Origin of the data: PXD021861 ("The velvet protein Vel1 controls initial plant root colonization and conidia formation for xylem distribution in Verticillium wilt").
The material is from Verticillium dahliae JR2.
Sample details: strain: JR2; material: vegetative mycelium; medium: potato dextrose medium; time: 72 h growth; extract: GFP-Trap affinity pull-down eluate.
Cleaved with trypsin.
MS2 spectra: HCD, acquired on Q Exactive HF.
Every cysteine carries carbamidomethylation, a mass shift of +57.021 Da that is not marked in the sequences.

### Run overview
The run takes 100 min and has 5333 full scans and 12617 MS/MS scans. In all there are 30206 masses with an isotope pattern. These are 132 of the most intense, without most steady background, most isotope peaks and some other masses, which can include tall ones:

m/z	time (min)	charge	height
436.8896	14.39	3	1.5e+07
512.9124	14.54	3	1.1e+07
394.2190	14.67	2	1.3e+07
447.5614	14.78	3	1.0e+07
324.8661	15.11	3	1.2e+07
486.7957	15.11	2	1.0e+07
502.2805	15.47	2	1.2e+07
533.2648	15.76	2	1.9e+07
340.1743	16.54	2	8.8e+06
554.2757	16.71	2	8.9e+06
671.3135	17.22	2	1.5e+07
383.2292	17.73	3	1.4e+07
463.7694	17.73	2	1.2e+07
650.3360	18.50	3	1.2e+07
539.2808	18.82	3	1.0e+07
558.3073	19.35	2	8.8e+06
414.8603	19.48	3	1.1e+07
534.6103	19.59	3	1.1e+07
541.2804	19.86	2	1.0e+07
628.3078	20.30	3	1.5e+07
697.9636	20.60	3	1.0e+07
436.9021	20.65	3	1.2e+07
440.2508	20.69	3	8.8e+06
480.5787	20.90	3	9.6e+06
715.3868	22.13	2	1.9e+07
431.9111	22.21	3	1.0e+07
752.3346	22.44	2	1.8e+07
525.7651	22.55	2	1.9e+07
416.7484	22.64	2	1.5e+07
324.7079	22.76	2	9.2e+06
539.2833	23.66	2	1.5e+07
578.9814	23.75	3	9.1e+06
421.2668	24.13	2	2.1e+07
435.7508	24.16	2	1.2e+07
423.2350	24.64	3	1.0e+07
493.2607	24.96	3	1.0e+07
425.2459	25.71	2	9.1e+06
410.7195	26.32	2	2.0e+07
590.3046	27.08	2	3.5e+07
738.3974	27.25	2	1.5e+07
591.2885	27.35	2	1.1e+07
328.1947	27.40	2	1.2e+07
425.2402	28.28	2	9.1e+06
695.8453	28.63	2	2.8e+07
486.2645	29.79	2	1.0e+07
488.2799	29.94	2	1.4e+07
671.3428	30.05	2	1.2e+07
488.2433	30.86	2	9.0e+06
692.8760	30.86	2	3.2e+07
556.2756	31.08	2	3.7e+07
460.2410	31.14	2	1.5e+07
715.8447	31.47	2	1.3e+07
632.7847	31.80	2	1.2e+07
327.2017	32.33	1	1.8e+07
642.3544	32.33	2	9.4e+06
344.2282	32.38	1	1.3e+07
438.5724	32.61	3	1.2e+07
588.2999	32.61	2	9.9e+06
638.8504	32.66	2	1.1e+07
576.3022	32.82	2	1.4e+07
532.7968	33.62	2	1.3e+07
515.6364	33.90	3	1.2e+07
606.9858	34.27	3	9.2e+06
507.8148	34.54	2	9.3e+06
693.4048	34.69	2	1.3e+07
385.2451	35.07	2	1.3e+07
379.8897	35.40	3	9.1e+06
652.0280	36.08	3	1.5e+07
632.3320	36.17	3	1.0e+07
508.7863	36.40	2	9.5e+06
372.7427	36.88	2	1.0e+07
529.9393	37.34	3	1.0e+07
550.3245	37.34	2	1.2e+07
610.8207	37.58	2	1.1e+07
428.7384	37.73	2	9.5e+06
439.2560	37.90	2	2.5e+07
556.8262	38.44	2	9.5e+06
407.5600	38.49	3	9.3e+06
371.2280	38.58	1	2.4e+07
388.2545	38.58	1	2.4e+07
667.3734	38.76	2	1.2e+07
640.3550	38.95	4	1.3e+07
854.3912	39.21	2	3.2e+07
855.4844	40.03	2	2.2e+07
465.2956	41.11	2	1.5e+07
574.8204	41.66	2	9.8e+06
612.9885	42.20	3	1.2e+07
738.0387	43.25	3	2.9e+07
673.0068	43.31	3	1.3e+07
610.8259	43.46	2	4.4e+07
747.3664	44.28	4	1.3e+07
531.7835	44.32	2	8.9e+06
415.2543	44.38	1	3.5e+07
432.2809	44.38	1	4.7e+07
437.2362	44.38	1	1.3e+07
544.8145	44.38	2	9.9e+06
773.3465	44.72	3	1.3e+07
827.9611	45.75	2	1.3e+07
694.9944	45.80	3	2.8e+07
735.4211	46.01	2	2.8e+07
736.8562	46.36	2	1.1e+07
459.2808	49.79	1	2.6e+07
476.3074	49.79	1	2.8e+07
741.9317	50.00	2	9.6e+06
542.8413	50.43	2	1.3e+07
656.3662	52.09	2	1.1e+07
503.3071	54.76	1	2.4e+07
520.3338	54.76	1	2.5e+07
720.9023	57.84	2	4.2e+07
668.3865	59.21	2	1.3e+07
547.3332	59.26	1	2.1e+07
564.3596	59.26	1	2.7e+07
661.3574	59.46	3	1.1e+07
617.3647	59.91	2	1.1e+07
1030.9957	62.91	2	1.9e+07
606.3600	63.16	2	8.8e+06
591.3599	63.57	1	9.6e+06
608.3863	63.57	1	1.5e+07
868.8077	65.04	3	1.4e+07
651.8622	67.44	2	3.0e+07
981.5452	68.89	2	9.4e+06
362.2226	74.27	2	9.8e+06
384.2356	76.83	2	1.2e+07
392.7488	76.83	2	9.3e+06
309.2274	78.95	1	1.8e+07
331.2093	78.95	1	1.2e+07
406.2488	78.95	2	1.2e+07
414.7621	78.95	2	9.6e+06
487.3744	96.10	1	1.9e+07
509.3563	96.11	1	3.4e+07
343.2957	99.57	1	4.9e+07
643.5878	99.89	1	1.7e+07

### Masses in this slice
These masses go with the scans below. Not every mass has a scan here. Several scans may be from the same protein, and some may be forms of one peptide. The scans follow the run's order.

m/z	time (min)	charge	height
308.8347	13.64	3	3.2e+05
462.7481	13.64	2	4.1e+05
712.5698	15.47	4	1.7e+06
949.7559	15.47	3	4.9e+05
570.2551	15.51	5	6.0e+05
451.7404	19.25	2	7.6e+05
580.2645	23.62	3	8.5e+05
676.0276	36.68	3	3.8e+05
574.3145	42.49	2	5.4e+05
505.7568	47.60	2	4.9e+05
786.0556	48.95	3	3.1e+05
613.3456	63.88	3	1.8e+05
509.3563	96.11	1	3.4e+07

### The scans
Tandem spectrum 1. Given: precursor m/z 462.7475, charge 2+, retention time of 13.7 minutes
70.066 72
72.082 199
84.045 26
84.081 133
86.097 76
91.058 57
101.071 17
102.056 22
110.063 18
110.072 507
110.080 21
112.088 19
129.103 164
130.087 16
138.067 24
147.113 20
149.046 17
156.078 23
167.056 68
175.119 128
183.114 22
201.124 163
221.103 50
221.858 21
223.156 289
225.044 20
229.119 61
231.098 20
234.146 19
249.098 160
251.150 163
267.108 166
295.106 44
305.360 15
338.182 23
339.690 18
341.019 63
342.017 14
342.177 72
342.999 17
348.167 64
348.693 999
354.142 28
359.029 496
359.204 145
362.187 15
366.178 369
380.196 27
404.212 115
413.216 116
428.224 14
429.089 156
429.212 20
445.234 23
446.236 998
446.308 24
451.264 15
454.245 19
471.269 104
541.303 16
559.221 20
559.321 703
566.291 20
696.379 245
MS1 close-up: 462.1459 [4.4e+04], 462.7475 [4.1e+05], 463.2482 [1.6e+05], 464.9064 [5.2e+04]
Candidates, best first:
#1 VEHISPSR | very strong
Peak labels: 348.693 y6++, 446.236 y4, 559.321 y5, 110.072 imm(H), 366.178 b3, 223.156 internal-HI-CO, 696.379 y6, 72.082 imm(V), 267.108 internal-EH, 251.150 internal-HI, 201.124 a2, 249.098 internal-EH-H2O, 359.204 y3, 175.119 y1, 413.216 y7++, 404.212 y7-H2O++, 86.097 imm(L/I), 70.066 imm(P), 342.177 y3-NH3, 348.167 b3-H2O, 229.119 b2, 380.196 internal-EHI, 84.045 imm(E-H2O), 338.182 a3, 102.056 imm(E), 429.212 y4-NH3, 566.291 b5, 112.088 imm(R-NH3), 339.690 y6-H2O++, 428.224 y4-H2O

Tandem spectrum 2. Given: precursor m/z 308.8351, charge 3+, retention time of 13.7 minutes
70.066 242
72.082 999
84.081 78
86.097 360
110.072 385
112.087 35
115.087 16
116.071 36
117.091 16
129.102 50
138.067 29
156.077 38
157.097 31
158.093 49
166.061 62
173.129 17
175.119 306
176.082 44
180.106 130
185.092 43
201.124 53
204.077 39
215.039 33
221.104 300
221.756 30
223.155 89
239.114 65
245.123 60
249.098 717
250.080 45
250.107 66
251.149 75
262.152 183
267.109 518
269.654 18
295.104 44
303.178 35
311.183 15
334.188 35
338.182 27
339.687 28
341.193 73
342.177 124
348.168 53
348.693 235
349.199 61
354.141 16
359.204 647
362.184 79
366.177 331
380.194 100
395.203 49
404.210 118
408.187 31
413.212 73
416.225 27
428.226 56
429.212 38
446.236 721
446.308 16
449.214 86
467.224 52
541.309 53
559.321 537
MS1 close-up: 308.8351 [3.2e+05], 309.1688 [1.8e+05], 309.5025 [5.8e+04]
The same neutral mass as scan 1, at another charge and at about the same time. The peaks in common include scan 1's b3, y1, y3, y4, y5, y6++ and y7++.
Candidates, best first:
#1 VEHISPSR | very strong
Peak labels: 72.082 imm(V), 446.236 y4, 249.098 internal-EH-H2O, 359.204 y3, 559.321 y5, 267.109 internal-EH, 110.072 imm(H), 86.097 imm(L/I), 366.177 b3, 175.119 y1, 70.066 imm(P), 348.693 y6++, 262.152 y2, 180.106 y3++, 342.177 y3-NH3, 404.210 y7-H2O++, 380.194 internal-EHI, 223.155 internal-HI-CO, 362.184 internal-EHI-H2O, 251.149 internal-HI, 341.193 y3-H2O, 413.212 y7++, 239.114 internal-EH-CO, 245.123 y2-NH3, 428.226 y4-H2O, 201.124 a2, 348.168 b3-H2O, 541.309 y5-H2O, 467.224 internal-EHIS, 158.093 y1-NH3, 185.092 internal-SP, 429.212 y4-NH3, 112.087 imm(R-NH3), 157.097 internal-SP-CO, 339.687 y6-H2O++, 338.182 a3

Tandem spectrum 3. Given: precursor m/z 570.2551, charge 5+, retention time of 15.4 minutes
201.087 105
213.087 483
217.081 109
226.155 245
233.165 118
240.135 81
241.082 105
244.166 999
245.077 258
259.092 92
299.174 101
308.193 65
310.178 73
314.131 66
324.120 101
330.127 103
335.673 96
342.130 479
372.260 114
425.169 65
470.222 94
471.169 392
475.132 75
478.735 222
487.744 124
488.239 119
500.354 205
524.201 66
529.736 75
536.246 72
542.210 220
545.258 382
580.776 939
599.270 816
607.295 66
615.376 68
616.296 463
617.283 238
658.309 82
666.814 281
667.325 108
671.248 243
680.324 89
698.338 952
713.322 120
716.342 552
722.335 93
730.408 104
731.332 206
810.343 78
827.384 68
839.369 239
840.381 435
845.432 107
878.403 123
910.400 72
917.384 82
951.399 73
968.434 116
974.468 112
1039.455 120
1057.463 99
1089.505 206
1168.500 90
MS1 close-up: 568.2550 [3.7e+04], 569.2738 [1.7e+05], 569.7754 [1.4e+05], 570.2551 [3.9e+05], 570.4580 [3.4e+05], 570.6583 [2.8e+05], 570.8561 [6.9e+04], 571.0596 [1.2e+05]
Candidates, best first:
#1 ETEKEVPDEEAEETAADEDDDKKPK | very strong
Peak labels: 244.166 y2, 698.338 b6-H2O, 580.776 y10++, 599.270 b5-H2O, 716.342 b6, 213.087 b2-H2O, 342.130 b3-H2O, 616.296 y11++, 471.169 internal-PDEE, 545.258 y9++, 666.814 y12++, 245.077 internal-DE, 226.155 y2-H2O, 671.248 internal-PDEEAE, 617.283 b5, 478.735 y8-H2O++, 542.210 internal-PDEEA, 1089.505 y9, 731.332 y13++, 500.354 y4, 487.744 y8++, 1039.455 b9-H2O, 488.239 b4, 372.260 y3, 974.468 y8, 217.081 internal-DE-CO, 845.432 y7, 241.082 internal-EE-H2O, 201.087 internal-EA, 730.408 y6, 330.127 internal-EEA, 1057.463 b9, 470.222 b4-H2O, 722.335 y13-H2O++, 259.092 internal-EE, 1168.500 b10-H2O, 658.309 y12-NH3++, 475.132 internal-DEDD, 951.399 y17-H2O++, 910.400 b8-H2O, 536.246 y9-H2O++, 615.376 y5, 607.295 y11-H2O++, 308.193 y5++

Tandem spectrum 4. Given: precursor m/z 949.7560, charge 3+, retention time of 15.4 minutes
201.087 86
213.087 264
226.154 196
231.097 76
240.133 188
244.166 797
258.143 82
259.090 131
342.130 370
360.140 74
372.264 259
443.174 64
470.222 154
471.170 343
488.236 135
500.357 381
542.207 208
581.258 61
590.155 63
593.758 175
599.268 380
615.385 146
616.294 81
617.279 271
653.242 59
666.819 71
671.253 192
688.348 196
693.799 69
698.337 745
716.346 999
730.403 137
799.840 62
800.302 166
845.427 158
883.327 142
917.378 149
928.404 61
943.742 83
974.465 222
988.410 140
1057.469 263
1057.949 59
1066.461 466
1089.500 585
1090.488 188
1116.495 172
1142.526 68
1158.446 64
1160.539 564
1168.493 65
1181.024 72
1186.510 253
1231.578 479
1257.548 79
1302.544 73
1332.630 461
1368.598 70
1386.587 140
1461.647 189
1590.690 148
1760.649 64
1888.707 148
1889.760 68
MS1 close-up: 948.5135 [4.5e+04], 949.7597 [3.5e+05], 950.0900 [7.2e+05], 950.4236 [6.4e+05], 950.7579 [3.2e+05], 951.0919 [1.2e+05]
Same neutral mass as scan 3, in a different charge state and at about the same time. The peaks in common include scan 3's y3, y4, y5, y6, y7, y9, y11++ and y12++.
Candidates, best first:
#1 ETEKEVPDEEAEETAADEDDDKKPK | very strong
Peak labels: 716.346 b6, 244.166 y2, 698.337 b6-H2O, 1089.500 y9, 1160.539 y10, 1231.578 y11, 1066.461 y19++, 1332.630 y12, 500.357 y4, 599.268 b5-H2O, 342.130 b3-H2O, 471.170 internal-PDEE, 617.279 b5, 213.087 b2-H2O, 1057.469 b9, 372.264 y3, 1186.510 b10, 542.207 internal-PDEEA, 226.154 y2-H2O, 688.348 a6, 671.253 internal-PDEEAE, 240.133 internal-EK-H2O, 593.758 b10++, 845.427 y7, 470.222 b4-H2O, 615.385 y5, 1386.587 b12, 730.403 y6, 488.236 b4, 259.090 internal-EE, 201.087 internal-EA, 943.742 prec-H2O+++, 258.143 internal-EK, 616.294 y11++, 1257.548 b11, 231.097 b2, 360.140 b3, 1302.544 b23++, 666.819 y12++, 693.799 b12++, 1142.526 y10-H2O, 1168.493 b10-H2O, 799.840 b14-H2O++, 1057.949 y19-NH3++

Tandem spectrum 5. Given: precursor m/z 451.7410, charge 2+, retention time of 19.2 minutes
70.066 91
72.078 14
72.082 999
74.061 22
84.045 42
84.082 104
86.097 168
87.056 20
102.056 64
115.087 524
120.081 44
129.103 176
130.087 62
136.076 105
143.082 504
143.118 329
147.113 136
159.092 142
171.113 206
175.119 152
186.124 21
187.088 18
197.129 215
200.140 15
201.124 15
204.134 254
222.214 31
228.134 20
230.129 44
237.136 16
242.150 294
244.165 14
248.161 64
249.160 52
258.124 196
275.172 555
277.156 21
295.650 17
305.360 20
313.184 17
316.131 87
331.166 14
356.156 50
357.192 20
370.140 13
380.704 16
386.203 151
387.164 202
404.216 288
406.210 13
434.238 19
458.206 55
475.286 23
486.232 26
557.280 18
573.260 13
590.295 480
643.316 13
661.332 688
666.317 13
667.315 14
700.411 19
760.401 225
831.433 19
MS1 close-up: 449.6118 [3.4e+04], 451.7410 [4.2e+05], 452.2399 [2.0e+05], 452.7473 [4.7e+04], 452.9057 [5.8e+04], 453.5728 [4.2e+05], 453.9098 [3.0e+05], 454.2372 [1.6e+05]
Candidates, best first:
#1 AAVAWEAGK | very strong
Peak labels: 72.082 imm(V), 661.332 y6, 275.172 y3, 115.087 a2, 143.082 b2, 590.295 y5, 143.118 internal-AV-CO, 242.150 b3, 404.216 y4, 204.134 y2, 760.401 y7, 171.113 internal-AV, 387.164 internal-AWE, 258.124 internal-AW, 129.103 y1-H2O, 386.203 y4-H2O, 159.092 imm(W), 147.113 y1, 84.082 imm(K-NH3), 316.131 internal-WE, 102.056 imm(E), 130.087 y1-NH3, 458.206 internal-AWEA, 230.129 internal-AW-CO, 84.045 imm(E-H2O), 186.124 y2-H2O, 357.192 internal-VAW, 831.433 y8, 295.650 y5++, 313.184 b4, 380.704 y7++, 331.166 y6++, 643.316 y6-H2O

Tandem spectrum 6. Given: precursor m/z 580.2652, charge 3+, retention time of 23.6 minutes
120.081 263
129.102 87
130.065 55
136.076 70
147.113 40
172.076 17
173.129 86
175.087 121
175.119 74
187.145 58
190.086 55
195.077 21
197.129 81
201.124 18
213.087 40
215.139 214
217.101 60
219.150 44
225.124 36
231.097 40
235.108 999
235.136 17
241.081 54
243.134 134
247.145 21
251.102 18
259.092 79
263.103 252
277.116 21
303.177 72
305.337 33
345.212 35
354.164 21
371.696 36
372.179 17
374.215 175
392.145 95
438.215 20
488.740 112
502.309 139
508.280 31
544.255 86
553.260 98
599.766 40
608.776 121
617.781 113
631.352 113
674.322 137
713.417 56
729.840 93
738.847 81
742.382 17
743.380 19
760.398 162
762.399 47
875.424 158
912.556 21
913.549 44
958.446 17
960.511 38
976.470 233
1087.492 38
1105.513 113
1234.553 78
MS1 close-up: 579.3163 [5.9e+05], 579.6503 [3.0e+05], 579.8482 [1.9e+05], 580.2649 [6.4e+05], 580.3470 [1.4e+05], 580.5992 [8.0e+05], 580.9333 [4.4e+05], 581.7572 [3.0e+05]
Candidates, best first:
#1 DFELEETDEEKAQR | very strong
Peak labels: 235.108 a2, 120.081 imm(F), 263.103 b2, 976.470 y8, 215.139 internal-EL-CO, 374.215 y3, 760.398 y6, 875.424 y7, 502.309 y4, 674.322 y11++, 243.134 internal-EL, 608.776 y10-H2O++, 1105.513 y9, 617.781 y10++, 631.352 y5, 488.740 y8++, 553.260 y9++, 392.145 b3, 729.840 y12-H2O++, 544.255 y9-H2O++, 738.847 y12++, 259.092 internal-EE, 1234.553 y10, 175.119 y1, 303.177 y2, 241.081 internal-EE-H2O, 213.087 internal-ET-H2O, 231.097 internal-ET, 1087.492 y9-H2O, 371.696 y6-H2O++, 225.124 internal-EL-H2O, 277.116 internal-FE, 354.164 internal-ELE-H2O, 438.215 y7++, 372.179 internal-ELE, 742.382 y6-H2O

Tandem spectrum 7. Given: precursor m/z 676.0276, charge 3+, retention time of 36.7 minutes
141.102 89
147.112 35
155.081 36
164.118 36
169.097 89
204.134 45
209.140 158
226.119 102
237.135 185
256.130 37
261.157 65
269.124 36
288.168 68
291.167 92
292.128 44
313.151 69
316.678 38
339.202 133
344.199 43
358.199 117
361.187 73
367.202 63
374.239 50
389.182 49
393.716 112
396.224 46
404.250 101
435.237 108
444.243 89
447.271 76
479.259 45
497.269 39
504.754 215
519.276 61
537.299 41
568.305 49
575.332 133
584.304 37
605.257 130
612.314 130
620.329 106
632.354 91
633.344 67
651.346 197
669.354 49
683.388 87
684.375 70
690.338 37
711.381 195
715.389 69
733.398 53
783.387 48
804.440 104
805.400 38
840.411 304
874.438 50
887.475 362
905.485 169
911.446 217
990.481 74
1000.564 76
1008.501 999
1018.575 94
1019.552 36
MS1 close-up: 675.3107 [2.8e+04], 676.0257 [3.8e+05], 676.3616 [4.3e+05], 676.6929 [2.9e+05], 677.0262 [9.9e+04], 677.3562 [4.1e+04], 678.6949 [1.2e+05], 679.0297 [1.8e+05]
Candidates, best first:
#1 HVPLQGTATIPAGYTDLSGK | very strong
Peak labels: 1008.501 y10, 887.475 b9-H2O, 840.411 y8, 911.446 y9, 504.754 y10++, 237.135 b2, 905.485 b9, 209.140 a2, 575.332 b5, 339.202 internal-PLQ, 605.257 internal-PAGYTD, 358.199 b7-H2O++, 393.716 b8-H2O++, 620.329 y6, 804.440 b8, 226.119 internal-PAG, 404.250 y4, 1018.575 b10, 291.167 y3, 632.354 b6, 444.243 b9-H2O++, 169.097 internal-PA, 141.102 internal-PA-CO, 447.271 b4, 1000.564 b10-H2O, 990.481 y10-H2O, 715.389 b7-H2O, 288.168 b5++, 367.202 b7++, 519.276 y5, 733.398 b7, 389.182 internal-PAGY, 568.305 internal-PLQGTA, 783.387 y7, 396.224 internal-PLQG, 204.134 y2, 292.128 internal-AGY, 497.269 internal-PLQGT, 316.678 b6++, 147.112 y1

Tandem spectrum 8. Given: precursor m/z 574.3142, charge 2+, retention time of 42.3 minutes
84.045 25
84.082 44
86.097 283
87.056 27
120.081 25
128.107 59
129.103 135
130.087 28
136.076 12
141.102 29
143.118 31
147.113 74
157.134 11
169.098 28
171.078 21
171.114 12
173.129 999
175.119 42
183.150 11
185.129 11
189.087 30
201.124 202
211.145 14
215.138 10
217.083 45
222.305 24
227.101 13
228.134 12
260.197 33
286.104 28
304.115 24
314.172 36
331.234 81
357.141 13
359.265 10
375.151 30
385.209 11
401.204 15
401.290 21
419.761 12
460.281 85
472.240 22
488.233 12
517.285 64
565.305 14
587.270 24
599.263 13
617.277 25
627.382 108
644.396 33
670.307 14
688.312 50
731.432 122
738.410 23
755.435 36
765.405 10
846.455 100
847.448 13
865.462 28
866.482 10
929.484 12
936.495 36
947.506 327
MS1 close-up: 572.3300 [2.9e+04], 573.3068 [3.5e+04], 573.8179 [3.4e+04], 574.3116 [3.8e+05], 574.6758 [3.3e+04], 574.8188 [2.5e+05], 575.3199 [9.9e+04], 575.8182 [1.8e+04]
Candidates, best first:
#1 SITDSALEALK | very strong
Peak labels: 173.129 a2, 947.506 y9, 86.097 imm(L/I), 201.124 b2, 129.103 y1-H2O, 731.432 y7, 846.455 y8, 460.281 y4, 331.234 y3, 147.113 y1, 217.083 internal-TD, 84.082 imm(K-NH3), 314.172 internal-ALE, 644.396 y6, 260.197 y2, 375.151 internal-TDSA, 189.087 internal-TD-CO, 130.087 y1-NH3, 286.104 internal-TDS-H2O, 84.045 imm(E-H2O), 304.115 internal-TDS, 401.204 internal-SALE, 565.305 prec-H2O++, 185.129 internal-AL, 385.209 internal-ALEA, 157.134 internal-AL-CO, 215.138 internal-IT

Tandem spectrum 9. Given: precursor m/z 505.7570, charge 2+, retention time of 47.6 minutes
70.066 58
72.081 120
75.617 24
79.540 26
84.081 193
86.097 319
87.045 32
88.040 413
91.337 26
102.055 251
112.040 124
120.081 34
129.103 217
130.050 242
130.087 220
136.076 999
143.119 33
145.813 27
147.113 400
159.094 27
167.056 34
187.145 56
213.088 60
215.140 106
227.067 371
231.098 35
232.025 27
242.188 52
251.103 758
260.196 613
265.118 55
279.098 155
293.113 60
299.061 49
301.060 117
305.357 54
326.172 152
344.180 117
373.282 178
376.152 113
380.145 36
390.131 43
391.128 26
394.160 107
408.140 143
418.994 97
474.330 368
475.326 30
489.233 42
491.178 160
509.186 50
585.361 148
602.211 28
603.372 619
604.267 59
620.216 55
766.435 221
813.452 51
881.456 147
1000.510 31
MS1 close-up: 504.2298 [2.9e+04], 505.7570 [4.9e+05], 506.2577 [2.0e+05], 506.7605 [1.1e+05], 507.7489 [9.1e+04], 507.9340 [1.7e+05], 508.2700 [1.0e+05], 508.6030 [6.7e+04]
Candidates, best first:
#1 [Acetyl]-SDYETILK | very strong
Peak labels: 136.076 imm(Y), 251.103 internal-DY-CO, 603.372 y5, 260.196 y2, 88.040 imm(D), 147.113 y1, 227.067 b2-H2O, 474.330 y4, 86.097 imm(L/I), 102.055 a1, 130.050 b1, 766.435 y6, 130.087 y1-NH3, 129.103 y1-H2O, 84.081 imm(K-NH3), 373.282 y3, 279.098 internal-DY, 326.172 internal-ETI-H2O, 585.361 y5-H2O, 881.456 y7, 408.140 b3, 344.180 internal-ETI, 376.152 internal-YET-H2O, 394.160 internal-YET, 215.140 internal-TI, 293.113 internal-YE, 213.088 internal-ET-H2O, 187.145 internal-TI-CO, 620.216 b5-H2O, 265.118 internal-YE-CO, 242.188 y2-H2O, 509.186 internal-DYET, 390.131 b3-H2O, 380.145 a3, 231.098 internal-ET

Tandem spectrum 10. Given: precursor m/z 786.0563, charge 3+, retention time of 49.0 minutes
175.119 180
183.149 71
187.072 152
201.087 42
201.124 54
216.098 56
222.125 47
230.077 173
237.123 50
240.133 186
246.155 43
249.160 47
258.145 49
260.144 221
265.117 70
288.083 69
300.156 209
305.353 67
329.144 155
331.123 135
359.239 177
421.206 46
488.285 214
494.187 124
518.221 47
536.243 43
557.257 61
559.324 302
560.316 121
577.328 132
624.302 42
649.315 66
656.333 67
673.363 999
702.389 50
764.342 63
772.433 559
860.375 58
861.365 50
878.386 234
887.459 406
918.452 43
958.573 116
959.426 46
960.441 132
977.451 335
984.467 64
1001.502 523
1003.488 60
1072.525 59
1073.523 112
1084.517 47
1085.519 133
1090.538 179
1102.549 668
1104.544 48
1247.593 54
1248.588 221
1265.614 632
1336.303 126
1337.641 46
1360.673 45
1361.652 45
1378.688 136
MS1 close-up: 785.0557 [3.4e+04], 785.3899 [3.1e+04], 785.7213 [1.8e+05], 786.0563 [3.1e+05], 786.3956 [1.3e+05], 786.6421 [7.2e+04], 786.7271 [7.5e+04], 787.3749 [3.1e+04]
Candidates, best first:
#1 EKYDIDNVLYTNDVNAELAR at M+1 | moderate
#2 Q[Deamidated]KYDIDNVLYTNDVNAELAR at M+1 | very weak
Peak labels, taking the likeliest candidate: 673.363 y6, 1102.549 y10, 1265.614 y11, 772.433 y7, 1001.502 y9, 887.459 y8, 977.451 b8, 559.324 y5, 878.386 b7, 1248.588 y11-NH3, 488.285 y4, 240.133 b2-H2O, 175.119 y1, 1090.538 b9, 359.239 y3, 230.077 internal-DN, 329.144 internal-DNV, 1378.688 y12, 331.123 internal-TND, 1085.519 y10-NH3, 960.441 b8-NH3, 494.187 internal-YTND, 1073.523 b9-NH3, 265.117 internal-YT, 656.333 y6-NH3, 649.315 b5, 984.467 y9-NH3, 764.342 b6, 1072.525 b9-H2O, 860.375 b7-H2O, 216.098 internal-TN, 1247.593 y11-H2O, 861.365 b7-NH3, 237.123 internal-YT-CO, 258.145 b2, 1104.544 y19-H2O++, 518.221 b4-H2O, 1084.517 y10-H2O, 421.206 b3, 1337.641 b11-NH3, 1360.673 y12-H2O, 1361.652 y12-NH3, 536.243 b4, 246.155 y2, 201.087 internal-AE, 624.302 y11-H2O++

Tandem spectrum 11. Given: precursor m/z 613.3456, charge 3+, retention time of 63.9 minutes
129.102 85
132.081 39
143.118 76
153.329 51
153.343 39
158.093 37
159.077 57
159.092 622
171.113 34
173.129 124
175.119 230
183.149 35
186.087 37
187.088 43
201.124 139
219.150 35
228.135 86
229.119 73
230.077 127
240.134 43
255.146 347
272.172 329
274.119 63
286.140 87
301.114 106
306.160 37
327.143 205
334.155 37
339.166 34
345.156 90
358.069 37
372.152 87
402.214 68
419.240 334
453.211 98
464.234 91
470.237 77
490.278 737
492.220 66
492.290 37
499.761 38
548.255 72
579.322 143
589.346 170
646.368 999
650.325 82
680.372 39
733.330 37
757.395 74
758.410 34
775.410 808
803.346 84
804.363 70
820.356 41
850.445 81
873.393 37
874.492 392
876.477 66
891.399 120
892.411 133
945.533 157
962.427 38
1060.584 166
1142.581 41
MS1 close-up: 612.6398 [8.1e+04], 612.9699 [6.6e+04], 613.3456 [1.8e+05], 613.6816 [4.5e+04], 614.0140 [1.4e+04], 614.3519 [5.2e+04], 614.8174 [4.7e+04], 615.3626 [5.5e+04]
Candidates, best first:
#1 QGANVPLPPLTVWTSTR at M+1 | strong
Peak labels: 159.092 imm(W), 874.492 b9, 175.119 y1, 1060.584 y9, 579.322 y10++, 453.211 b5-NH3, 650.325 y5, 850.445 y7, 470.237 b5, 680.372 b7, 158.093 a2, 186.087 b2

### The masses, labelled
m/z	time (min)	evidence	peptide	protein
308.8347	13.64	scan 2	VEHISPSR	60S ribosomal protein L21-A (A0A2J8DQX4)
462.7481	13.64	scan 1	VEHISPSR	60S ribosomal protein L21-A (A0A2J8DQX4)
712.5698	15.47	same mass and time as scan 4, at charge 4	ETEKEVPDEEAEETAADEDDDKKPK	Histidine kinase/HSP90-like ATPase domain-containing protein (A0AA44W839)
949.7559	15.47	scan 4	ETEKEVPDEEAEETAADEDDDKKPK	Histidine kinase/HSP90-like ATPase domain-containing protein (A0AA44W839)
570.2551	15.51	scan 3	ETEKEVPDEEAEETAADEDDDKKPK	Histidine kinase/HSP90-like ATPase domain-containing protein (A0AA44W839)
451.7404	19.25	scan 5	AAVAWEAGK	S-(hydroxymethyl)glutathione dehydrogenase (A0A2J8FS23)
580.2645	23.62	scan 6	DFELEETDEEKAQR	Histidine kinase/HSP90-like ATPase domain-containing protein (A0AA44W839)
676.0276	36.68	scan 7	HVPLQGTATIPAGYTDLSGK	Pal1 cell morphology protein (A0AA44WQY5)
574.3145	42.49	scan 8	SITDSALEALK	Adenylosuccinate lyase (A0AA44WLV3)
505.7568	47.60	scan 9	[Acetyl]-SDYETILK	Xaa-Pro aminopeptidase (A0A444RK95)
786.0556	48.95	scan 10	EKYDIDNVLYTNDVNAELAR at M+1 (uncertain)	-
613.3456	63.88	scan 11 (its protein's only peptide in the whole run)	QGANVPLPPLTVWTSTR at M+1	Uncharacterized protein (A0A366NN00) (rests on one peptide)
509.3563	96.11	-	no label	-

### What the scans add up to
- Scans 3, 4 and 6: 2 peptides of Histidine kinase/HSP90-like ATPase domain-containing protein (BJF96_g10073, A0AA44W839). These scans cover residues 211-235 and 521-534 of its 701 residues.